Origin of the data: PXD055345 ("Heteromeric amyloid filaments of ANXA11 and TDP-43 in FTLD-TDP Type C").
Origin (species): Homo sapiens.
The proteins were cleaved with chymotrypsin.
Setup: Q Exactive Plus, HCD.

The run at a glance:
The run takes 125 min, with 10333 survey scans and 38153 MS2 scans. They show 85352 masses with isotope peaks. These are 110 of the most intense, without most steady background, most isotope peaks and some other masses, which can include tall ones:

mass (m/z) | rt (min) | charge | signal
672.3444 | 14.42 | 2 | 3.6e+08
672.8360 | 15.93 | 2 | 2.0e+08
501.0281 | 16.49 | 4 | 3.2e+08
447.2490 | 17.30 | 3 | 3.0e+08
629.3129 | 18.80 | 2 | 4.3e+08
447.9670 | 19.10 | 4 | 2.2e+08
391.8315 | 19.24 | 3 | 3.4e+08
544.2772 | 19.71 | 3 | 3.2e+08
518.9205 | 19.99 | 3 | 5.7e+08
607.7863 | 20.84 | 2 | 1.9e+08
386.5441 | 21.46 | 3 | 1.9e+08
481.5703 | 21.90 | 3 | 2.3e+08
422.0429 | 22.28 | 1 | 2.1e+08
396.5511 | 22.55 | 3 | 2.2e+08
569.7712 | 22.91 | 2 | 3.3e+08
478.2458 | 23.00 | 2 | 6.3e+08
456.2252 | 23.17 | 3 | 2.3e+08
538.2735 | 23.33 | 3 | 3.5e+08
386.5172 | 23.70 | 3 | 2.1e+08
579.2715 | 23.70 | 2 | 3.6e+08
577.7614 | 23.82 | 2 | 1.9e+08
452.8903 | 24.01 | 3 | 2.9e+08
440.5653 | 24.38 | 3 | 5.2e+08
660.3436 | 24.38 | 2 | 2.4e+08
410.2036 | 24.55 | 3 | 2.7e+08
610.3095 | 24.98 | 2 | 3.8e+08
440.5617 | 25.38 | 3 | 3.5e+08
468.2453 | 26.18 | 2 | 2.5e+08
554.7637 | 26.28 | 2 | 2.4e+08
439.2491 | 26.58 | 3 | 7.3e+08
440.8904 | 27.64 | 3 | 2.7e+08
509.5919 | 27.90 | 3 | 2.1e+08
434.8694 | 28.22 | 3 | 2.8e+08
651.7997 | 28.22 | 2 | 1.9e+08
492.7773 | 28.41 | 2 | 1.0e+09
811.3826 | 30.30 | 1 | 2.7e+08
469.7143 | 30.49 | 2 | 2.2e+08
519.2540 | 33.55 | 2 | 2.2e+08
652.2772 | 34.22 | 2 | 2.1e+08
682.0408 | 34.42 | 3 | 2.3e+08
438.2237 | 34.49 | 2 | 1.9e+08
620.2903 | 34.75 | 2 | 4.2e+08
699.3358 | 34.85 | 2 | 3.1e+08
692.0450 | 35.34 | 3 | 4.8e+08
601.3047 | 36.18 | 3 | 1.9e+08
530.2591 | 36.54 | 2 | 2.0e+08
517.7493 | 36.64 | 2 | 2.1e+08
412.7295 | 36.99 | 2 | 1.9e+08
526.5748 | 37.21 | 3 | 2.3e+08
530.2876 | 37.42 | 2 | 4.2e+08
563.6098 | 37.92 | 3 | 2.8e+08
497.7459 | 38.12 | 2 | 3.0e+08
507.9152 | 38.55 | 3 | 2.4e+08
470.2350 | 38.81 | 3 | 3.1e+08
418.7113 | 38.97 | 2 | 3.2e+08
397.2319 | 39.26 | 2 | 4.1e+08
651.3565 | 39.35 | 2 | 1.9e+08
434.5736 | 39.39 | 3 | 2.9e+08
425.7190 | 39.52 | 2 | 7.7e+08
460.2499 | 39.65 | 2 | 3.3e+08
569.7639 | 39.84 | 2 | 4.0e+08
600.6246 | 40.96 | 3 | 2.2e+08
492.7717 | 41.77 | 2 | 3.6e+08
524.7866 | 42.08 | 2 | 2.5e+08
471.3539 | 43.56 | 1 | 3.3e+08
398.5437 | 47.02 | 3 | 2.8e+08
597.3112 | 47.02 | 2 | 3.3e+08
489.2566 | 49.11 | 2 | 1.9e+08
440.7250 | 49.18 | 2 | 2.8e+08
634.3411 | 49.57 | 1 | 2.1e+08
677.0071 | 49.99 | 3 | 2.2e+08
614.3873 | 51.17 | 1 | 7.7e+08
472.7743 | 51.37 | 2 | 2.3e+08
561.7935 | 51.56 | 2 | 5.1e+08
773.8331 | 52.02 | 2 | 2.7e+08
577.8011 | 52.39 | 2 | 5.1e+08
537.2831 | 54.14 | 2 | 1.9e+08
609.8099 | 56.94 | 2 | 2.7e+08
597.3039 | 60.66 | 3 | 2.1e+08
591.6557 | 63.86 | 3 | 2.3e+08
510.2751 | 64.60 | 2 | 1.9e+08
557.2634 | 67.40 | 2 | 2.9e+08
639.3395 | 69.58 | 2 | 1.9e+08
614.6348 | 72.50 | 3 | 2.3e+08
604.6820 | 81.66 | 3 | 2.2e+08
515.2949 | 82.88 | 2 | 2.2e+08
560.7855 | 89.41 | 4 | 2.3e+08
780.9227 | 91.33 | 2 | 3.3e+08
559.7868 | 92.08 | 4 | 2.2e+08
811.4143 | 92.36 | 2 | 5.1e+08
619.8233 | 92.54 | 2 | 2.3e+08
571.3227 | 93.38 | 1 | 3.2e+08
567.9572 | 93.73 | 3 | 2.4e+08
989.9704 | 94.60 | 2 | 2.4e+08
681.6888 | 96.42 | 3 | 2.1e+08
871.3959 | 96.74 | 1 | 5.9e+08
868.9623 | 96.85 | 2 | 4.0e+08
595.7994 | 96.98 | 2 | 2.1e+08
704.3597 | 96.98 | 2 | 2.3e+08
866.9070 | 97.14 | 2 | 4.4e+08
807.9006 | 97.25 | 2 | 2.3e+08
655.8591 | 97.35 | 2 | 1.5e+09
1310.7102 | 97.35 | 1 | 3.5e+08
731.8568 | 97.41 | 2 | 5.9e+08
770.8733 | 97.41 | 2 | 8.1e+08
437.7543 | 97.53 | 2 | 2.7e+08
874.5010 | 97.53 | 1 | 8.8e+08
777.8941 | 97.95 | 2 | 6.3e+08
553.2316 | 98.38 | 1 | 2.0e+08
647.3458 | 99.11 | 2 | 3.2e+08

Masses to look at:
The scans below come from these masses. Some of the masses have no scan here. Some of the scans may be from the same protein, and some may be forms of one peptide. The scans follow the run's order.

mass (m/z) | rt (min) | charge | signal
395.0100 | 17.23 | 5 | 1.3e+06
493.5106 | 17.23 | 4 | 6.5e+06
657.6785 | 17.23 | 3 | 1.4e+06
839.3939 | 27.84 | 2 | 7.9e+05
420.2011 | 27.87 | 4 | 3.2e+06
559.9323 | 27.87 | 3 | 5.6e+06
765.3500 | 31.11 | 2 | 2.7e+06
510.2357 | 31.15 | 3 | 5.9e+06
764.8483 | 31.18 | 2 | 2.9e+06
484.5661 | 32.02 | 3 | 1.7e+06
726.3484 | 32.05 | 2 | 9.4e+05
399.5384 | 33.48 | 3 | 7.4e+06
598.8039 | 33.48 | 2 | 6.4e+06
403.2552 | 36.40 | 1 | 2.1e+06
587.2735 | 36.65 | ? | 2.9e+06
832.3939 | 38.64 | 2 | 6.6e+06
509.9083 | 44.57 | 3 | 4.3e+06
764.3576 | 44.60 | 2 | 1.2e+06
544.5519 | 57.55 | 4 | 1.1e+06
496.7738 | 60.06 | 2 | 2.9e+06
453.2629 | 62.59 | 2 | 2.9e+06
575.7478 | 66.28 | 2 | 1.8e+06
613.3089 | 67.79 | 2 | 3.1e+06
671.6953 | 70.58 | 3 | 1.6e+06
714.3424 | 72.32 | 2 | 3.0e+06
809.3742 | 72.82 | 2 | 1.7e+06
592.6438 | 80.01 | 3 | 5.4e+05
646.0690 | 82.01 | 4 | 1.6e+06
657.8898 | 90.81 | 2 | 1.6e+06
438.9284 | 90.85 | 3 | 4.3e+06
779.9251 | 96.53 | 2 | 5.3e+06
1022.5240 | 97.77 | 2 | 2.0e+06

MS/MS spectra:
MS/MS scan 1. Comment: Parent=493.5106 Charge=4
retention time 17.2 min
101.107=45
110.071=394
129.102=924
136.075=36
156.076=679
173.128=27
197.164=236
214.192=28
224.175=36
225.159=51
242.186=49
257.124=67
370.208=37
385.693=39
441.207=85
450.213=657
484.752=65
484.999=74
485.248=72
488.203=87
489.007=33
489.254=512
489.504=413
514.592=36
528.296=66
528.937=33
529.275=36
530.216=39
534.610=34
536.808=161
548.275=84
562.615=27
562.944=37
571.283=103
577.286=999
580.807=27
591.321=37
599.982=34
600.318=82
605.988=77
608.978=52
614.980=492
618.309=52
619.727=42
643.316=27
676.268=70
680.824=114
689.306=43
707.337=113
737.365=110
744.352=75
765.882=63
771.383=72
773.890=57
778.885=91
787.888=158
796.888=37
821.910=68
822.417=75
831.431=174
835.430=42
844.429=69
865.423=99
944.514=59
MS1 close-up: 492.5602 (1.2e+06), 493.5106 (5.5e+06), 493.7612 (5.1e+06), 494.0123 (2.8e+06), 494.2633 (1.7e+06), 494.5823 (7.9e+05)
Interpreted peaks:
156.076 y1 +H
257.124 y2 +T
370.208 y3 +I
385.693 y6²⁺ +RED
450.213 y7²⁺ +E
707.337 y12²⁺
771.383 y13²⁺ +K
514.592 y13³⁺
821.910 y14²⁺ +T
548.275 y14³⁺
865.423 y15²⁺ +S
577.286 y15³⁺
614.980 y16³⁺ +I
242.186 b2 +KI
536.808 b10²⁺
534.610 b14³⁺
605.988 b16³⁺ +IT
441.207 y7-H2O²⁺
224.175 b2-H2O
225.159 b2-NH3
528.296 b10-NH3²⁺
101.107 a1
214.192 a2
489.007 precursor-H2O⁴⁺
489.254 precursor-NH3⁴⁺
530.216 int(DERE)
110.071 H immonium
489.504 precursor-NH3⁴⁺ 13C
822.417 y14²⁺ 13C
Best candidate: KISTKSVGRDEREDITH - 99%

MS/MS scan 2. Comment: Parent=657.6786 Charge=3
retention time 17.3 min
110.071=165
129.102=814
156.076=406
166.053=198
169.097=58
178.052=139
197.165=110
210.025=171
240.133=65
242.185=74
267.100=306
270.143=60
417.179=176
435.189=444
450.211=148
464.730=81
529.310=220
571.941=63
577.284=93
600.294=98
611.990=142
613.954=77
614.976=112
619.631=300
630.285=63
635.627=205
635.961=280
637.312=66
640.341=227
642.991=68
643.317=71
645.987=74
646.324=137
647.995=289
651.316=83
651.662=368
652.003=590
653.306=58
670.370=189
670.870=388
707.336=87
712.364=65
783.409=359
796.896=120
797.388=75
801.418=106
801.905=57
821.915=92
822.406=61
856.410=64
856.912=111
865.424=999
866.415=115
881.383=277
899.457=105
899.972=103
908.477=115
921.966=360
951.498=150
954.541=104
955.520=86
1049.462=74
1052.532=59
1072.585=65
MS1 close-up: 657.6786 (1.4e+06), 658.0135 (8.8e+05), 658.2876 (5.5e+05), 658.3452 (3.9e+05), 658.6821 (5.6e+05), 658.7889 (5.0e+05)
The same neutral mass as scan 1, in a different charge state and at about the same time. Recurring here: scan 1's b2, y1, y7²⁺, y12²⁺, y14²⁺, y15²⁺, y15³⁺ and y16³⁺.
Interpreted peaks:
156.076 y1 +H
450.211 y7²⁺
707.336 y12²⁺
821.915 y14²⁺ +TK
865.424 y15²⁺ +S
577.284 y15³⁺
921.966 y16²⁺ +I
614.976 y16³⁺
242.185 b2 +KI
801.418 b14²⁺
908.477 b16²⁺ +IT
856.410 y15-H2O²⁺
856.912 y15-NH3²⁺
670.370 b12-H2O²⁺
670.870 b12-NH3²⁺
899.972 b16-NH3²⁺
652.003 precursor-NH3³⁺
110.071 H immonium
Best candidate: KISTKSVGRDEREDITH - 90%

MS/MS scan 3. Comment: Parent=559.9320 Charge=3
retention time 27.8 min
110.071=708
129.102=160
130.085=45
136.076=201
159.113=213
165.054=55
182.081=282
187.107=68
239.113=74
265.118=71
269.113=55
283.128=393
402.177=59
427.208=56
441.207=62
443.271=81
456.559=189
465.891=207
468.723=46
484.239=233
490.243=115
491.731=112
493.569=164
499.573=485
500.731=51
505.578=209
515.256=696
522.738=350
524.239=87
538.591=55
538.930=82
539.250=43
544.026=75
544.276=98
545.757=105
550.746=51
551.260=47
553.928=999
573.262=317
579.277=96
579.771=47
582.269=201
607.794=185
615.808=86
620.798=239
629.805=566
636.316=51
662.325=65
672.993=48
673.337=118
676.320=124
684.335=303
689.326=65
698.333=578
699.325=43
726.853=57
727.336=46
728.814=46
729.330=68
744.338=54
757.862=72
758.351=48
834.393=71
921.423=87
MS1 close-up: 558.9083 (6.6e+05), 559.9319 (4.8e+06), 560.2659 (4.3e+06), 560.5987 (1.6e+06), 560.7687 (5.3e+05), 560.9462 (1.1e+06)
Interpreted peaks:
182.081 y1 +Y
283.128 y2 +T
582.269 y9²⁺
187.107 b2 +SV
515.256 b5 +GRD
522.738 b9²⁺
579.277 b10²⁺ +I
629.805 b11²⁺ +T
698.333 b12²⁺ +H
265.118 y2-H2O
402.177 y3-H2O
573.262 y9-H2O²⁺
620.798 b11-H2O²⁺
689.326 b12-H2O²⁺
159.113 a2
553.928 precursor-H2O³⁺
239.113 int(TH)
110.071 H immonium
136.076 Y immonium
Best candidate: SVGRDEREDITHTY - 99%

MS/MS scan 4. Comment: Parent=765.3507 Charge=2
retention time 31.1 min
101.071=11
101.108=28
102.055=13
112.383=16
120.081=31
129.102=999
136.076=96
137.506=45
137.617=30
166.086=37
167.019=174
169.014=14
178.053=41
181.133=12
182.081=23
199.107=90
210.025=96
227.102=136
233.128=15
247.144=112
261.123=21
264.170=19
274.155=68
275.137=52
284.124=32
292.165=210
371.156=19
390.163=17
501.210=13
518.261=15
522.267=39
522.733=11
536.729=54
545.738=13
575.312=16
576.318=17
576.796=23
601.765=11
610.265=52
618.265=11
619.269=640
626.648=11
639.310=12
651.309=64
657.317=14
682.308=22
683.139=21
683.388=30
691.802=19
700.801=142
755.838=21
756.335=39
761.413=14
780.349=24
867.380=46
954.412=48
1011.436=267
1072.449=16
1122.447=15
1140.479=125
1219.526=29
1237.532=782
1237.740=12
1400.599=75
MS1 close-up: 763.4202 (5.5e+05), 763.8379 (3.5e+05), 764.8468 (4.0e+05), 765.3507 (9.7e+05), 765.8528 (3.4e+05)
Interpreted peaks:
166.086 y1 +F
522.267 y4 +REA
651.309 y5 +E
780.349 y6 +E
867.380 y7 +S
954.412 y8 +S
1011.436 y9 +G
1140.479 y10 +E
1237.532 y11 +P
619.269 y11²⁺
1400.599 y12 +Y
700.801 y12²⁺
292.165 b2 +KY
518.261 b4 +PE
682.308 b12²⁺
1219.526 y11-H2O
610.265 y11-H2O²⁺
691.802 y12-H2O²⁺
274.155 b2-H2O
275.137 b2-NH3
101.108 a1
264.170 a2
755.838 precursor-H2O²⁺
756.335 precursor-NH3²⁺
199.107 int(PE-CO)
227.102 int(PE)
233.128 int(YP-CO)
261.123 int(YP)
284.124 int(PEG)
371.156 int(PEGS)
390.163 int(YPE)
102.055 E immonium
120.081 F immonium
136.076 Y immonium
Best candidate: KYPEGSSEEREAF isolated at M+1 - 99%

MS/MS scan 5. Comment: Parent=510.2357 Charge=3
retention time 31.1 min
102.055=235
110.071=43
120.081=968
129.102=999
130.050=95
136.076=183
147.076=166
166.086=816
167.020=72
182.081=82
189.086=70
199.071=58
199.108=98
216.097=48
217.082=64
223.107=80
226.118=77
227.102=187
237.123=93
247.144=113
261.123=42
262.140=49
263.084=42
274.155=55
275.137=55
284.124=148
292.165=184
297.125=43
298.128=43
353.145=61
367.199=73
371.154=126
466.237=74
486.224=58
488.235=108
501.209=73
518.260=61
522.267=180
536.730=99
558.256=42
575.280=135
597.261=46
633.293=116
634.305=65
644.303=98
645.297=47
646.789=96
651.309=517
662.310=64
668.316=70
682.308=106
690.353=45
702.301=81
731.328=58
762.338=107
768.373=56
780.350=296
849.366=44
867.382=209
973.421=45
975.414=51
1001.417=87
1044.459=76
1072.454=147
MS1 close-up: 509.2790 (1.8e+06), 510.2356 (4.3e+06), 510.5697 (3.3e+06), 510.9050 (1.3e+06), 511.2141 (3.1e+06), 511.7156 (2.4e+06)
Interpreted peaks:
166.086 y1 +F
237.123 y2 +A
522.267 y4 +RE
651.309 y5 +E
780.350 y6 +E
867.382 y7 +S
292.165 b2 +KY
518.260 b4 +PE
575.280 b5 +G
662.310 b6 +S
646.789 b11²⁺
682.308 b12²⁺ +A
633.293 y5-H2O
762.338 y6-H2O
849.366 y7-H2O
274.155 b2-H2O
275.137 b2-NH3
558.256 b5-NH3
644.303 b6-H2O
731.328 b7-H2O
189.086 int(SE-CO)
199.071 int(SE-H2O)
199.108 int(PE-CO)
217.082 int(SE)
227.102 int(PE)
261.123 int(YP)
284.124 int(PEG)
371.154 int(PEGS)
102.055 E immonium
120.081 F immonium
136.076 Y immonium
Best candidate: KYPEGSSEEREAF - 99%

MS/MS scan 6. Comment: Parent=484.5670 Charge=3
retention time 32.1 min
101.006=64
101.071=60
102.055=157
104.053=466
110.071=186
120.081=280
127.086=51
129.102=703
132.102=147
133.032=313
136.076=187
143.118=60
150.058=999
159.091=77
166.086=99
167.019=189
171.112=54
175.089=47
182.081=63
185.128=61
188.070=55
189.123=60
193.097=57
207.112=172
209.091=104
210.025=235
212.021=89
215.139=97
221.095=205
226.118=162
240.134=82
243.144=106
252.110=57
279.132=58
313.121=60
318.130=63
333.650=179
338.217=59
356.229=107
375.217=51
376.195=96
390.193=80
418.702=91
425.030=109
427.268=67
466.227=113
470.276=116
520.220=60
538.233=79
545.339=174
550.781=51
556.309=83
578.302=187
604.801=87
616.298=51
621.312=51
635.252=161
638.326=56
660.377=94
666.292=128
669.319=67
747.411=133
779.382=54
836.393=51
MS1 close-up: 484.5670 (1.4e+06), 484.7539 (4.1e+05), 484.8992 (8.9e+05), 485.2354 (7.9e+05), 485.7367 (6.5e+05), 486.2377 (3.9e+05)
Interpreted peaks:
150.058 y1 +M
221.095 y2 +A
669.319 y12²⁺
243.144 b2 +NK
356.229 b3 +L
427.268 b4 +A
556.309 b5 +E
550.781 b10²⁺
616.298 b11²⁺ +M
226.118 b2-NH3
338.217 b3-H2O
102.055 E immonium
104.053 M immonium
Best candidate: NKLAEKEETGMAM - 99%

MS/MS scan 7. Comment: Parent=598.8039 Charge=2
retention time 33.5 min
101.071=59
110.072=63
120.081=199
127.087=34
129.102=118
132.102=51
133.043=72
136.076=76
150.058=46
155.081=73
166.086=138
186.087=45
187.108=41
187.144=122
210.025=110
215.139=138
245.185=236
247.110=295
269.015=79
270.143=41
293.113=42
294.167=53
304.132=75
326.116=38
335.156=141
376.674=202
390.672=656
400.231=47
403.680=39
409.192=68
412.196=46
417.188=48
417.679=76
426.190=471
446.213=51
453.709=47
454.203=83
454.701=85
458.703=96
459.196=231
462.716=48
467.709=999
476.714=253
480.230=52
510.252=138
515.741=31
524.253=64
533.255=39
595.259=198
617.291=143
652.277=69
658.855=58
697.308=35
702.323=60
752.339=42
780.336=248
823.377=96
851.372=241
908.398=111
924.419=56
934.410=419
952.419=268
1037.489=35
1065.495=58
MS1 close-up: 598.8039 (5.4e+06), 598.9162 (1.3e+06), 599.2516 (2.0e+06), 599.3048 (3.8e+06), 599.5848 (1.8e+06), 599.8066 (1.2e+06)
Interpreted peaks:
132.102 y1 +L
245.185 y2 +L
294.167 b2 +RH
409.192 b3 +D
480.230 b4 +A
595.259 b5 +D
652.277 b6 +G
780.336 b7 +Q
390.672 b7²⁺
851.372 b8 +A
426.190 b8²⁺
952.419 b9 +T
476.714 b9²⁺
1065.495 b10 +L
533.255 b10²⁺
417.188 b8-H2O²⁺
417.679 b8-NH3²⁺
934.410 b9-H2O
467.709 b9-H2O²⁺
524.253 b10-H2O²⁺
752.339 a7
823.377 a8
186.087 int(GQ)
187.144 int(TL-CO)
215.139 int(TL)
101.071 Q immonium
110.072 H immonium
Best candidate: RHDADGQATLL - 99%

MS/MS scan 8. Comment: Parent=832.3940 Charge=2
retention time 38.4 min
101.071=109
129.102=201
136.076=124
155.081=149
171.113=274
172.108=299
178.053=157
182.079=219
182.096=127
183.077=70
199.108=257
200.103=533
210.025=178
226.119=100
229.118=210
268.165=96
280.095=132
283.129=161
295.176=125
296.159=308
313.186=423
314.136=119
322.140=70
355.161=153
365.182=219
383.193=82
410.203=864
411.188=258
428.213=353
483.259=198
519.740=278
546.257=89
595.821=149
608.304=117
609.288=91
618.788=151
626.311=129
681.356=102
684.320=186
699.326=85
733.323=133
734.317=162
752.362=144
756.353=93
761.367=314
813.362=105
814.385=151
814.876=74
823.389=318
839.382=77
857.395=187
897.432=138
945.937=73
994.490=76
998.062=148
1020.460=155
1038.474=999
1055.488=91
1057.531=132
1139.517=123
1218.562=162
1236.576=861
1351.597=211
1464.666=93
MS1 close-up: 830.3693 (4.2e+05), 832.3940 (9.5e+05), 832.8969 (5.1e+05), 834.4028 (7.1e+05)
Interpreted peaks:
182.079 y1 +Y
283.129 y2 +T
684.320 y6
813.362 y7 +E
1038.474 y9 +PQ
519.740 y9²⁺
1139.517 y10 +T
1236.576 y11 +P
618.788 y11²⁺
1351.597 y12 +D
200.103 b2 +QA
313.186 b3 +L
428.213 b4 +D
626.311 b6 +PT
322.140 y3-H2O
1020.460 y9-H2O
1218.562 y11-H2O
183.077 b2-NH3
295.176 b3-H2O
296.159 b3-NH3
410.203 b4-H2O
411.188 b4-NH3
608.304 b6-H2O
609.288 b6-NH3
101.071 a1
172.108 a2
823.389 precursor-H2O²⁺
171.113 int(PT-CO)
199.108 int(PT)
226.119 int(PQ)
229.118 int(LD)
314.136 int(DPT)
355.161 int(PQE)
483.259 int(PQEK)
681.356 int(PTPQEK)
699.326 int(PQEKSE)
136.076 Y immonium
Best candidate: QALDPTPQEKSEGTY - 99%

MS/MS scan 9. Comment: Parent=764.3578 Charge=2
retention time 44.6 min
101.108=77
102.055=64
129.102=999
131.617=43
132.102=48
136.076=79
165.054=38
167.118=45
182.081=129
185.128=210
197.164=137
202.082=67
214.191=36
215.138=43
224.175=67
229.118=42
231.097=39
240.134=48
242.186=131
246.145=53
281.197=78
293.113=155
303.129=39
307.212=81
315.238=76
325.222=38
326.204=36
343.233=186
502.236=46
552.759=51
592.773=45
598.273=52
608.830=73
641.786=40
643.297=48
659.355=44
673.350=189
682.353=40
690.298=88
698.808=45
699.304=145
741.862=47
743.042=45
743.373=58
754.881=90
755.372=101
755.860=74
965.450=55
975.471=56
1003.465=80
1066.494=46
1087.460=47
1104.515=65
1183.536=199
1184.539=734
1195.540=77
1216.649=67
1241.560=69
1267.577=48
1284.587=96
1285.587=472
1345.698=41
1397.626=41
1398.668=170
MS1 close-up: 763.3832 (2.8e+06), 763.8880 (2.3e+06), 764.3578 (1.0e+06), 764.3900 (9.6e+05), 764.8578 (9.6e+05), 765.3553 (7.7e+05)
Interpreted peaks:
132.102 y1 +L
246.145 y2 +N
1398.668 y11
965.450 b7
1066.494 b8 +T
1195.540 b9 +E
598.273 b9²⁺
641.786 b10²⁺ +S
698.808 b11²⁺ +N
229.118 y2-NH3
240.134 b2-H2O
690.298 b11-NH3²⁺
102.055 a1
101.108 K immonium
136.076 Y immonium
Best candidate: EKYRDC(cam)LTESNL - 90%

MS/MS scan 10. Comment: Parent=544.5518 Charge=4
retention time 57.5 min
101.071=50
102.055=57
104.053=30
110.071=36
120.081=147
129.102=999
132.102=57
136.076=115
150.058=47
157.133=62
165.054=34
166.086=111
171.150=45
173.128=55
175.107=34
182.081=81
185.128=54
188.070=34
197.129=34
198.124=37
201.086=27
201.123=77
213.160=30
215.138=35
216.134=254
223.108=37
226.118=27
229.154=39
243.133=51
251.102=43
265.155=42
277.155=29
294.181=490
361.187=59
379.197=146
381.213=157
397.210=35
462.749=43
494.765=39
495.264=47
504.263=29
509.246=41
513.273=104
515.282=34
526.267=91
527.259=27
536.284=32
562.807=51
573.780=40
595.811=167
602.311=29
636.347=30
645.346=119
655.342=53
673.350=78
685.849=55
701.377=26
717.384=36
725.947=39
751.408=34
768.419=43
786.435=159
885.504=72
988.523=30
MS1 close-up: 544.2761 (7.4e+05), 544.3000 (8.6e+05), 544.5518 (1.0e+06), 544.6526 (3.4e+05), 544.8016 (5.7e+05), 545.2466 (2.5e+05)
Interpreted peaks:
166.086 y1 +F
265.155 y2 +V
197.129 y3²⁺ +K
988.523 y9
494.765 y9²⁺
595.811 y11²⁺ +TT
645.346 y12²⁺ +V
185.128 b2 +AL
515.282 b5 +SKD
673.350 b7 +AS
786.435 b8 +L
885.504 b9 +V
536.284 y10-H2O²⁺
636.347 y12-H2O²⁺
655.342 b7-H2O
768.419 b8-H2O
157.133 a2
110.071 H immonium
120.081 F immonium
495.264 y9²⁺ 13C
Best candidate: ALSKDASLVVTTSGDHKAKVF isolated at M+1 - 99%

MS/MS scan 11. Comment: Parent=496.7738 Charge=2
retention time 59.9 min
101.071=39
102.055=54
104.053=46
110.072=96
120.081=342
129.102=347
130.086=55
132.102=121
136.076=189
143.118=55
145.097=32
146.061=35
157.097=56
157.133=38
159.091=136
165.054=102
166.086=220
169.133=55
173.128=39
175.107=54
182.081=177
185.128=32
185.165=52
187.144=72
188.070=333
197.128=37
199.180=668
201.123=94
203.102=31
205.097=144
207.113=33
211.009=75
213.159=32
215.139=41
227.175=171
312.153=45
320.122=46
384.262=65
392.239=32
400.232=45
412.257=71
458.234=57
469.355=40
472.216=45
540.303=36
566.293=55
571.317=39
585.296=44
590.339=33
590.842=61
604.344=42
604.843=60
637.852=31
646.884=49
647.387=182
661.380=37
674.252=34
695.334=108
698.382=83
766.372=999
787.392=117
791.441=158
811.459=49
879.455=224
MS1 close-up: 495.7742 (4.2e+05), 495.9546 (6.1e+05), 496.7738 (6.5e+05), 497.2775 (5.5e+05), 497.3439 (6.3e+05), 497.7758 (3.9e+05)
Interpreted peaks:
182.081 y1 +Y
566.293 y4 +RDL
695.334 y5 +E
766.372 y6 +A
879.455 y7 +L
227.175 b2 +LL
698.382 b6
811.459 b7 +L
199.180 a2
472.216 int(AERD)
102.055 E immonium
136.076 Y immonium
Best candidate: LLAERDLY - 99%

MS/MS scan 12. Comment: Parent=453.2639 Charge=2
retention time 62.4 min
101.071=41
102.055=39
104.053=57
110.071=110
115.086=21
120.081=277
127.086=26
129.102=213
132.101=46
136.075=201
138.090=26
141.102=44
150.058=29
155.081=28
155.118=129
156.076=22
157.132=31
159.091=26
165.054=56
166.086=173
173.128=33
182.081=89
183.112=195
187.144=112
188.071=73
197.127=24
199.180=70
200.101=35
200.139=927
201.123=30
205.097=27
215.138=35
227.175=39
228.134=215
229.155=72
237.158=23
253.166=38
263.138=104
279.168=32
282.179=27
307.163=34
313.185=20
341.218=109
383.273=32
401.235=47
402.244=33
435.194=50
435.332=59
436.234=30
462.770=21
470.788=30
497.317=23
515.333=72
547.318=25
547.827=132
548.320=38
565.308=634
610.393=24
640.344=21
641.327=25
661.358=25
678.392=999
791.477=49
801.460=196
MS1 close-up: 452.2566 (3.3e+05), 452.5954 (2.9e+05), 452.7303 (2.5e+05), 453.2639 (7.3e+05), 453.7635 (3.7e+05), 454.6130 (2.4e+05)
Interpreted peaks:
182.081 y1 +Y
565.308 y4 +LRN
678.392 y5 +L
791.477 y6 +L
228.134 b2 +NL
341.218 b3 +L
435.194 y3-NH3
200.139 a2
199.180 int(LL-CO)
227.175 int(LL)
383.273 int(LLR)
497.317 int(LLRN)
136.075 Y immonium
Best candidate: NLLLRNY - 95%

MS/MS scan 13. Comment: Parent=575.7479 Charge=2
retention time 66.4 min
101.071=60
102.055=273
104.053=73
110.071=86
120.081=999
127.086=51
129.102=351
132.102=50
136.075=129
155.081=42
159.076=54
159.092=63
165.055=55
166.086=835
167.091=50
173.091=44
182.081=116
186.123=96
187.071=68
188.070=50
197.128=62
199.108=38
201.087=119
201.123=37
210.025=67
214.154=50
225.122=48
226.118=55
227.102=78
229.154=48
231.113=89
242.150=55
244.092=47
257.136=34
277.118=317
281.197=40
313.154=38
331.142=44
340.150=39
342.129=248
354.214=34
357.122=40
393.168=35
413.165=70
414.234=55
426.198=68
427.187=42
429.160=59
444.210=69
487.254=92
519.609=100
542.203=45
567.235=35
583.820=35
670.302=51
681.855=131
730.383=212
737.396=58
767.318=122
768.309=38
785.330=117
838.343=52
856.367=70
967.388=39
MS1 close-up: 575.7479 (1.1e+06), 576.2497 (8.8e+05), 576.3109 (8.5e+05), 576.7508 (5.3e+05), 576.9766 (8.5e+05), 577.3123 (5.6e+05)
Interpreted peaks:
166.086 y1 +F
242.150 b2 +QL
444.210 b4 +DS
670.302 b6 +PE
785.330 b7 +D
856.367 b8 +A
277.118 y2-H2O
225.122 b2-NH3
340.150 b3-NH3
426.198 b4-H2O
427.187 b4-NH3
767.318 b7-H2O
768.309 b7-NH3
101.071 a1
214.154 a2
567.235 precursor-NH3²⁺
159.076 int(DA-CO)
173.091 int(AE-CO)
187.071 int(DA)
199.108 int(PE-CO)
201.087 int(AE)
227.102 int(PE)
342.129 int(PED)
413.165 int(PEDA)
429.160 int(DSPE)
102.055 E immonium
120.081 F immonium
167.091 y1 13C
Best candidate: QLDSPEDAEF - 99%

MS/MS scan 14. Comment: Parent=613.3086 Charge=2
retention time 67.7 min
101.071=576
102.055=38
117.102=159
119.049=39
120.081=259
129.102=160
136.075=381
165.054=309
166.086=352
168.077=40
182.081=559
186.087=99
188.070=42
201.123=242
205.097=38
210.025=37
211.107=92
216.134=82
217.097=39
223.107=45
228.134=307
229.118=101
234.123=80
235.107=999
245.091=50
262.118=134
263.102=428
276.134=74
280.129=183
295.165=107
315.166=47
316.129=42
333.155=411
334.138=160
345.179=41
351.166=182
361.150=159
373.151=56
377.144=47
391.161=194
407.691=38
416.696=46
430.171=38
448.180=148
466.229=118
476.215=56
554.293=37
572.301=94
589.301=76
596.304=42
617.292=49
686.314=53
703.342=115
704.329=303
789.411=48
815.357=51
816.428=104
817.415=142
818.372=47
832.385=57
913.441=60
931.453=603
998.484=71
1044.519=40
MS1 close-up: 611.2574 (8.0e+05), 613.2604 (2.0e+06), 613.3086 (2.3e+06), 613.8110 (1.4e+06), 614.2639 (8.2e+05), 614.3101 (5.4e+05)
Interpreted peaks:
182.081 y1 +Y
295.165 y2 +I
998.484 y8
228.134 b2 +VQ
315.166 b3 +S
572.301 b5 +KE
703.342 b6 +M
816.428 b7 +I
931.453 b8 +D
466.229 b8²⁺
211.107 b2-NH3
554.293 b5-H2O
686.314 b6-NH3
913.441 b8-H2O
345.179 int(SKE)
476.215 int(SKEM)
101.071 Q immonium
102.055 E immonium
136.075 Y immonium
Best candidate: VQSKEMIDIY - 99%

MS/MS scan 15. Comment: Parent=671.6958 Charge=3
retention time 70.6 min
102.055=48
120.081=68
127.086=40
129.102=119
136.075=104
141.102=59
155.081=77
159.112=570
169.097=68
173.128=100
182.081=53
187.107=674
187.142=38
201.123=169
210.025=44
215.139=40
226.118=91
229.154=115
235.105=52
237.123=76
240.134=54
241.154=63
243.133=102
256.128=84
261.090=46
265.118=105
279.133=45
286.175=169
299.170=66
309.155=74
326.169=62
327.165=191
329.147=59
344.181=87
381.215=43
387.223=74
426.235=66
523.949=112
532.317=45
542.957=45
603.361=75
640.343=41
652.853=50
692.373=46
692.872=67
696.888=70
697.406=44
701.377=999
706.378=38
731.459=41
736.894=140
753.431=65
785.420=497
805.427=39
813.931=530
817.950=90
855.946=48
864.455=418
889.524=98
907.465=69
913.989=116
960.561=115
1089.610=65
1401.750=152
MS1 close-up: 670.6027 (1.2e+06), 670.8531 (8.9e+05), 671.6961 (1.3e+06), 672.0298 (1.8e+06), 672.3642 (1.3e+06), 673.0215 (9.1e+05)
Interpreted peaks:
229.154 y2 +PL
603.361 y5 +ARF
731.459 y6 +K
889.524 y8 +GT
960.561 y9 +A
1089.610 y10 +E
652.853 y12²⁺ +SQ
1401.750 y13 +P
701.377 y13²⁺
736.894 y14²⁺ +A
785.420 y15²⁺ +P
813.931 y16²⁺ +G
864.455 y17²⁺ +T
913.989 y18²⁺ +V
187.107 b2 +SV
286.175 b3 +V
387.223 b4 +T
692.373 y13-H2O²⁺
855.946 y17-NH3²⁺
169.097 b2-H2O
426.235 b5-H2O
159.112 a2
127.086 int(GP-CO)
155.081 int(GP)
173.128 int(VT-CO)
201.123 int(VT)
226.118 int(GPA)
256.128 int(TGP)
327.165 int(TGPA)
329.147 int(QEA)
102.055 E immonium
120.081 F immonium
692.872 y13-H2O²⁺ 13C
Best candidate: SVVTGPAPSQEAGTKARFPL - 99%

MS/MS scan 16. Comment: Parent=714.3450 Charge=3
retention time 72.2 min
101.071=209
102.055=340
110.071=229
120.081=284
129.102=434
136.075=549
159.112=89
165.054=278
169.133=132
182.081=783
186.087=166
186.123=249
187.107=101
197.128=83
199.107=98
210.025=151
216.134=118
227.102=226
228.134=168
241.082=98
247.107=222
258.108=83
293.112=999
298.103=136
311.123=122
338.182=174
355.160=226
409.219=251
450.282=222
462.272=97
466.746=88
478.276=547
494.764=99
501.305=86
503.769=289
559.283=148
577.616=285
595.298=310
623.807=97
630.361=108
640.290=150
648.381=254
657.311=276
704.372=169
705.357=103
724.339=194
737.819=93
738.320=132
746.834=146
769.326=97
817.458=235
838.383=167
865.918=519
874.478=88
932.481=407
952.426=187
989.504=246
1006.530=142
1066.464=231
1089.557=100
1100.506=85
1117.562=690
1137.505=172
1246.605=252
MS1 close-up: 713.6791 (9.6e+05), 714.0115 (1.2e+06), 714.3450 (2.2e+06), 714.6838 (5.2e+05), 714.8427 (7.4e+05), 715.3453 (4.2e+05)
Interpreted peaks:
182.081 y1 +Y
338.182 y2 +R
409.219 y3 +A
595.298 y4 +W
724.339 y5 +E
838.383 y6 +N
952.426 y7 +N
1066.464 y8 +N
1137.505 y9 +A
187.107 b2 +VS
501.305 b5 +KSV
737.819 y12-NH3²⁺
630.361 b6-H2O
159.112 a2
355.160 int(PEQ)
462.272 int(KSVF)
101.071 Q immonium
102.055 E immonium
120.081 F immonium
136.075 Y immonium
738.320 y12-NH3²⁺ 13C
Best candidate: VSKSVFPEQANNNEWARY isolated at M+2 - 65%; else VSKSVFPEQ(deam)ANNNEWARY isolated at M+1 - 30%

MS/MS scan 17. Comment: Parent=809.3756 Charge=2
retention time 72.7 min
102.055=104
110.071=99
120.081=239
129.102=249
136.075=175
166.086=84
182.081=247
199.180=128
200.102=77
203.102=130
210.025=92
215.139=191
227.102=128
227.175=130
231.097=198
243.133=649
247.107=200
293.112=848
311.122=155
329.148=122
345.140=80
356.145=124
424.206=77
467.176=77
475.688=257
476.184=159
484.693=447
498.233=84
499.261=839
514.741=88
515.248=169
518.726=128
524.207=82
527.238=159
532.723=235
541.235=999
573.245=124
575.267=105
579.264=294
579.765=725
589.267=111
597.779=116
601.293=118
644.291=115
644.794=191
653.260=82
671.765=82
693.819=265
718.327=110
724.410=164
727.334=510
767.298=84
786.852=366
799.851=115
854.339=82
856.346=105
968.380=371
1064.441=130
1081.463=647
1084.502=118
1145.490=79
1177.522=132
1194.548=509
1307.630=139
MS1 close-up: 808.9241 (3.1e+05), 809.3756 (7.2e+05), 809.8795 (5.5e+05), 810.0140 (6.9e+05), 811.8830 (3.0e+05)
Interpreted peaks:
182.081 y1 +Y
311.122 y2 +E
424.206 y3 +I
653.260 b6
767.298 b7 +N
854.339 b8 +S
968.380 b9 +N
484.693 b9²⁺
1081.463 b10 +L
541.235 b10²⁺
1194.548 b11 +L
597.779 b11²⁺
1307.630 b12 +I
293.112 y2-H2O
475.688 b9-H2O²⁺
476.184 b9-NH3²⁺
1064.441 b10-NH3
532.723 b10-NH3²⁺
1177.522 b11-NH3
589.267 b11-NH3²⁺
199.180 int(LL-CO)
215.139 int(IE-CO)
227.175 int(LL)
243.133 int(IE)
102.055 E immonium
110.071 H immonium
136.075 Y immonium
Best candidate: NSAHDQNSNLLIEY - 99%

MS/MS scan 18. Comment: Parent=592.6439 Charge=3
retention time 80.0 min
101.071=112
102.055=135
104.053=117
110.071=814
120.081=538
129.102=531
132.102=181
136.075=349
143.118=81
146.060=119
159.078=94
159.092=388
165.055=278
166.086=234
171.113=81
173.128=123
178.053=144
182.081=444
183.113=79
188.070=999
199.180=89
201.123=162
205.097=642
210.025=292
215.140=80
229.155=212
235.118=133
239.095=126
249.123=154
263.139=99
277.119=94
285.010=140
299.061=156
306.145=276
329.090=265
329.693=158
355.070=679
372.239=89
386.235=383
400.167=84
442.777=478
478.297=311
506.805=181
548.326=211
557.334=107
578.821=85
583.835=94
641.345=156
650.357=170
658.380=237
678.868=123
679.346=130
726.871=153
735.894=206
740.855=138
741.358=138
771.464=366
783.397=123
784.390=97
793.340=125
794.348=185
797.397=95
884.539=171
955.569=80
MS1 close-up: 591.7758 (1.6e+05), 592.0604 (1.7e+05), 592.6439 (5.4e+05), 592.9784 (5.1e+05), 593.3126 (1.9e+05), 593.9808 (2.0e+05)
Interpreted peaks:
205.097 y1 +W
306.145 y2 +T
235.118 b2 +HP
658.380 b6
329.693 b6²⁺
771.464 b7 +L
386.235 b7²⁺
884.539 b8 +L
442.777 b8²⁺
955.569 b9 +A
478.297 b9²⁺
506.805 b10²⁺ +G
557.334 b11²⁺ +T
650.357 b13²⁺ +AD
678.868 b14²⁺ +G
735.894 b15²⁺ +N
641.345 b6-NH3
548.326 b11-H2O²⁺
583.835 b12-H2O²⁺
110.071 H immonium
159.092 W immonium
Best candidate: HPRAPVLLAGTADGNTW - 99%

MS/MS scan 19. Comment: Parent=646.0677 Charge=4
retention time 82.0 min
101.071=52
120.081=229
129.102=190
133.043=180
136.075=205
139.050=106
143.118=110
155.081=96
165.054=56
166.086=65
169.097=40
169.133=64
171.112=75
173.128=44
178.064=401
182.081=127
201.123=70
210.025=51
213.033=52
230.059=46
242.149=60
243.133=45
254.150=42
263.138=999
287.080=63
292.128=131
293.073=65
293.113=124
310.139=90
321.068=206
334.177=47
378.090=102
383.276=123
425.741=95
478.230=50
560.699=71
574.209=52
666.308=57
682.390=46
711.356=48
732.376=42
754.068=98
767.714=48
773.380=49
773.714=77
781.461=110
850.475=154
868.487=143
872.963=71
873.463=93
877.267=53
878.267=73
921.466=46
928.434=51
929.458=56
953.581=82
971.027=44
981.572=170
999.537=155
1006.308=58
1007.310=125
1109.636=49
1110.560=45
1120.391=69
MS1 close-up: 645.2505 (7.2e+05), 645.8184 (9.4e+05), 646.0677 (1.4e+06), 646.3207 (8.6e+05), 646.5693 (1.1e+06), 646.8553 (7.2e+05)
Interpreted peaks:
166.086 y1 +F
263.138 y2 +P
334.177 y3 +A
928.434 y8
754.068 y21³⁺
321.068 b2 +C(cam)C(cam)
378.090 b3 +G
574.209 b5 +PV
1110.560 b10
711.356 b19³⁺
773.380 b21³⁺ +DA
133.043 a1
293.073 a2
254.150 int(GPV)
478.230 int(KYDA)
120.081 F immonium
136.075 Y immonium
773.714 b21³⁺ 13C
Best candidate: C(cam)C(cam)GPVPVRAIKEGDLSTKYDAPF isolated at M+1 - 90%

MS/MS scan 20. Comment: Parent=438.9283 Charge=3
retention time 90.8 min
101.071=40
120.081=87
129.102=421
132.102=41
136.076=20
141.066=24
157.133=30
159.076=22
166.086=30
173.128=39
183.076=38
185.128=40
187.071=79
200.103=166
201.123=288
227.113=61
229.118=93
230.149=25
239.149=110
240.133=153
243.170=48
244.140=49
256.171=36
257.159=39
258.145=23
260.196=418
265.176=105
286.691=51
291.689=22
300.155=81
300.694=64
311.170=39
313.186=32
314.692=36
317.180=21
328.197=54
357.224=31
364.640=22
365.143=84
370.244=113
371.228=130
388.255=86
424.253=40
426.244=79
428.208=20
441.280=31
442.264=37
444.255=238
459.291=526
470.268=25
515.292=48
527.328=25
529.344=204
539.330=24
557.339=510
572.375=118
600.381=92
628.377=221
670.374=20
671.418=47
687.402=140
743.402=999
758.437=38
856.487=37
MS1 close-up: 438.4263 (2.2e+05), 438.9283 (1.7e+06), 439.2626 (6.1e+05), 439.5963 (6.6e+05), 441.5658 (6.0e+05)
Interpreted peaks:
132.102 y1 +L
260.196 y2 +K
388.255 y3 +Q
459.291 y4 +A
230.149 y4²⁺
572.375 y5 +I
286.691 y5²⁺
687.402 y6 +D
758.437 y7 +A
244.140 b2 +SR
357.224 b3 +I
444.255 b4 +S
557.339 b5 +L
628.377 b6 +A
314.692 b6²⁺
743.402 b7 +D
856.487 b8 +I
243.170 y2-NH3
370.244 y3-H2O
371.228 y3-NH3
441.280 y4-H2O
442.264 y4-NH3
670.374 y6-NH3
227.113 b2-NH3
426.244 b4-H2O
539.330 b5-H2O
529.344 a5
600.381 a6
157.133 int(LA-CO)
159.076 int(AD-CO)
173.128 int(IS-CO)
185.128 int(LA)
187.071 int(AD)
200.103 int(AQ)
201.123 int(IS)
229.118 int(DI)
257.159 int(QK)
300.155 int(LAD)
313.186 int(IAQ)
328.197 int(AQK)
101.071 Q immonium
Best candidate: SRISLADIAQKL - 99%

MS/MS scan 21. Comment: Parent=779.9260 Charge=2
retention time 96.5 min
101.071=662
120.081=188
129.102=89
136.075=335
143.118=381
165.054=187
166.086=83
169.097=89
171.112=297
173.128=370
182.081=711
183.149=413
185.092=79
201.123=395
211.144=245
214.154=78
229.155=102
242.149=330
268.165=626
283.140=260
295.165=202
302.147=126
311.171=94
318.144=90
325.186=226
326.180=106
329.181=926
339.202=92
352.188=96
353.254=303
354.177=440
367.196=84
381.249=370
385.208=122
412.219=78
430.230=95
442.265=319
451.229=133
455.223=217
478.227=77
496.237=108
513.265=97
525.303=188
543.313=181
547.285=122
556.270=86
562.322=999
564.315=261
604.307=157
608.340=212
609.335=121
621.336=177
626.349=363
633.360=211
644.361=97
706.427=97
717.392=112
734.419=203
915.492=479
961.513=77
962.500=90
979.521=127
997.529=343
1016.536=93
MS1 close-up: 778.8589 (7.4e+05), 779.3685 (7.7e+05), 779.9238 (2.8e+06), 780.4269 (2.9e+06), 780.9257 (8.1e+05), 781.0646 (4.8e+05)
Interpreted peaks:
182.081 y1 +Y
295.165 y2 +L
352.188 y3 +G
562.322 y5 +PI
633.360 y6 +A
915.492 y9 +PAN
1016.536 y10 +T
201.123 b2 +SL
329.181 b3 +Q
442.265 b4 +L
543.313 b5 +T
644.361 b6 +T
997.529 b10
311.171 b3-H2O
525.303 b5-H2O
626.349 b6-H2O
979.521 b10-H2O
173.128 a2
143.118 int(IG-CO)
169.097 int(PA)
171.112 int(IG)
183.149 int(PI-CO)
211.144 int(PI)
214.154 int(LQ-CO)
242.149 int(LQ)
268.165 int(PIG)
283.140 int(PAN)
339.202 int(APIG)
354.177 int(PANA)
381.249 int(PIGL)
451.229 int(PANAP)
564.315 int(PANAPI)
101.071 Q immonium
136.075 Y immonium
Best candidate: SLQLTTPANAPIGLY - 99%

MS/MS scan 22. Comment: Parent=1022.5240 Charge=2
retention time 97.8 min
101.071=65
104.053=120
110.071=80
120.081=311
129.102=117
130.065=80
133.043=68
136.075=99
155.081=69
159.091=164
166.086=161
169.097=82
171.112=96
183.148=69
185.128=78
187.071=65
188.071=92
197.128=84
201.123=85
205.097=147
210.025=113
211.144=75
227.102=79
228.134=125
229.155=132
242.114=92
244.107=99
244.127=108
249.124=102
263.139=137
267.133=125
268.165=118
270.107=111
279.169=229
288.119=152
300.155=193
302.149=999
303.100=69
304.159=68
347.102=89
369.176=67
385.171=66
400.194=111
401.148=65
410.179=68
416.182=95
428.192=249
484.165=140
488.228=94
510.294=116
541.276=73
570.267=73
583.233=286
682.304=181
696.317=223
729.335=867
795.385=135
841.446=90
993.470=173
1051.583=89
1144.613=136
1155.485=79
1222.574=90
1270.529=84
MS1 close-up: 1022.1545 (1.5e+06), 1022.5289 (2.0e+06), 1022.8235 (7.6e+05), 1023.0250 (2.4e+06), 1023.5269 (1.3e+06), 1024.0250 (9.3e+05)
Interpreted peaks:
166.086 y1 +F
267.133 y2 +T
993.470 y9
171.112 b2 +VA
300.155 b3 +E
841.446 b8
1051.583 b10 +PL
249.124 y2-H2O
101.071 Q immonium
120.081 F immonium
133.043 C(cam) immonium
Best candidate: VAEVSLQNPLPVALEGC(cam)TF - 90%

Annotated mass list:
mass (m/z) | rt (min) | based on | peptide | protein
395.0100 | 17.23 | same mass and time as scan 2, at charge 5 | KISTKSVGRDEREDITH | TGM2
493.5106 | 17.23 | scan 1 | KISTKSVGRDEREDITH | TGM2
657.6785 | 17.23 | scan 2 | KISTKSVGRDEREDITH | TGM2
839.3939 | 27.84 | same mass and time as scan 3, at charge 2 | SVGRDEREDITHTY | TGM2
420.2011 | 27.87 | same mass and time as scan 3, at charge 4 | SVGRDEREDITHTY | TGM2
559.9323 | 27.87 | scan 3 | SVGRDEREDITHTY | TGM2
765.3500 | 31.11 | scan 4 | KYPEGSSEEREAF isolated at M+1 | TGM2
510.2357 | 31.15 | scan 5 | KYPEGSSEEREAF | TGM2
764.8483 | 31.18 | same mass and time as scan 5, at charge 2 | KYPEGSSEEREAF | TGM2
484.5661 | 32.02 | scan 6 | NKLAEKEETGMAM | TGM2
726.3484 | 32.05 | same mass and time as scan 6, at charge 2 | NKLAEKEETGMAM | TGM2
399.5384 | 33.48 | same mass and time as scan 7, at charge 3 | RHDADGQATLL | PSMD3
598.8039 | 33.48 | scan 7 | RHDADGQATLL | PSMD3
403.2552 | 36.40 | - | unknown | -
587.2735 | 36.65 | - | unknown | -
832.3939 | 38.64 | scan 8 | QALDPTPQEKSEGTY | TGM2
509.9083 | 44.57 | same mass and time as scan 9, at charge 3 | EKYRDC(cam)LTESNL | TGM2
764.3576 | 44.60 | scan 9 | EKYRDC(cam)LTESNL | TGM2
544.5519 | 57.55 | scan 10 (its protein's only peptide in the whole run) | ALSKDASLVVTTSGDHKAKVF isolated at M+1 | AAMP (rests on one peptide)
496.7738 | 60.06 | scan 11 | LLAERDLY | TGM2
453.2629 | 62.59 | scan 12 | NLLLRNY | PSMD3
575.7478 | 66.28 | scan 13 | QLDSPEDAEF | PSMD3
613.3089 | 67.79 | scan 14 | VQSKEMIDIY | PSMD3
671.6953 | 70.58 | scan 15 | SVVTGPAPSQEAGTKARFPL | TGM2
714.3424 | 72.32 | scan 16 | VSKSVFPEQANNNEWARY isolated at M+2 (uncertain) | PSMD3
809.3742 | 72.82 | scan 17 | NSAHDQNSNLLIEY | TGM2
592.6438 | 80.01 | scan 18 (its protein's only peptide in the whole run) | HPRAPVLLAGTADGNTW | AAMP (rests on one peptide)
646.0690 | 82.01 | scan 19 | C(cam)C(cam)GPVPVRAIKEGDLSTKYDAPF isolated at M+1 | TGM2
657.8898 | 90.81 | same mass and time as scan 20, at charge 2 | SRISLADIAQKL | PSMD3
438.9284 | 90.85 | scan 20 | SRISLADIAQKL | PSMD3
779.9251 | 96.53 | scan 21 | SLQLTTPANAPIGLY | TGM2
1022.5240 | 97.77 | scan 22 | VAEVSLQNPLPVALEGC(cam)TF | TGM2

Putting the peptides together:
- Scans 1, 2, 3, 4, 5, 6, 8, 9, 11, 15, 17, 19, 21 and 22: 12 peptides of Protein-glutamine gamma-glutamyltransferase 2 (TGM2, P21980). These scans cover residues 60-79, 101-115, 302-315, 355-392, 425-456, 463-475, 549-560, 576-583 and 604-622 of its 687 residues.
- Scans 7, 12, 13, 14, 16 and 20: 6 peptides of 26S proteasome non-ATPase regulatory subunit 3 (PSMD3, O43242). These scans cover residues 241-258, 271-288, 415-436 and 458-467 of its 534 residues.
- Scans 10 and 18: 2 peptides of Angio-associated migratory cell protein (AAMP, Q13685). These scans cover residues 183-199 and 407-427 of its 434 residues.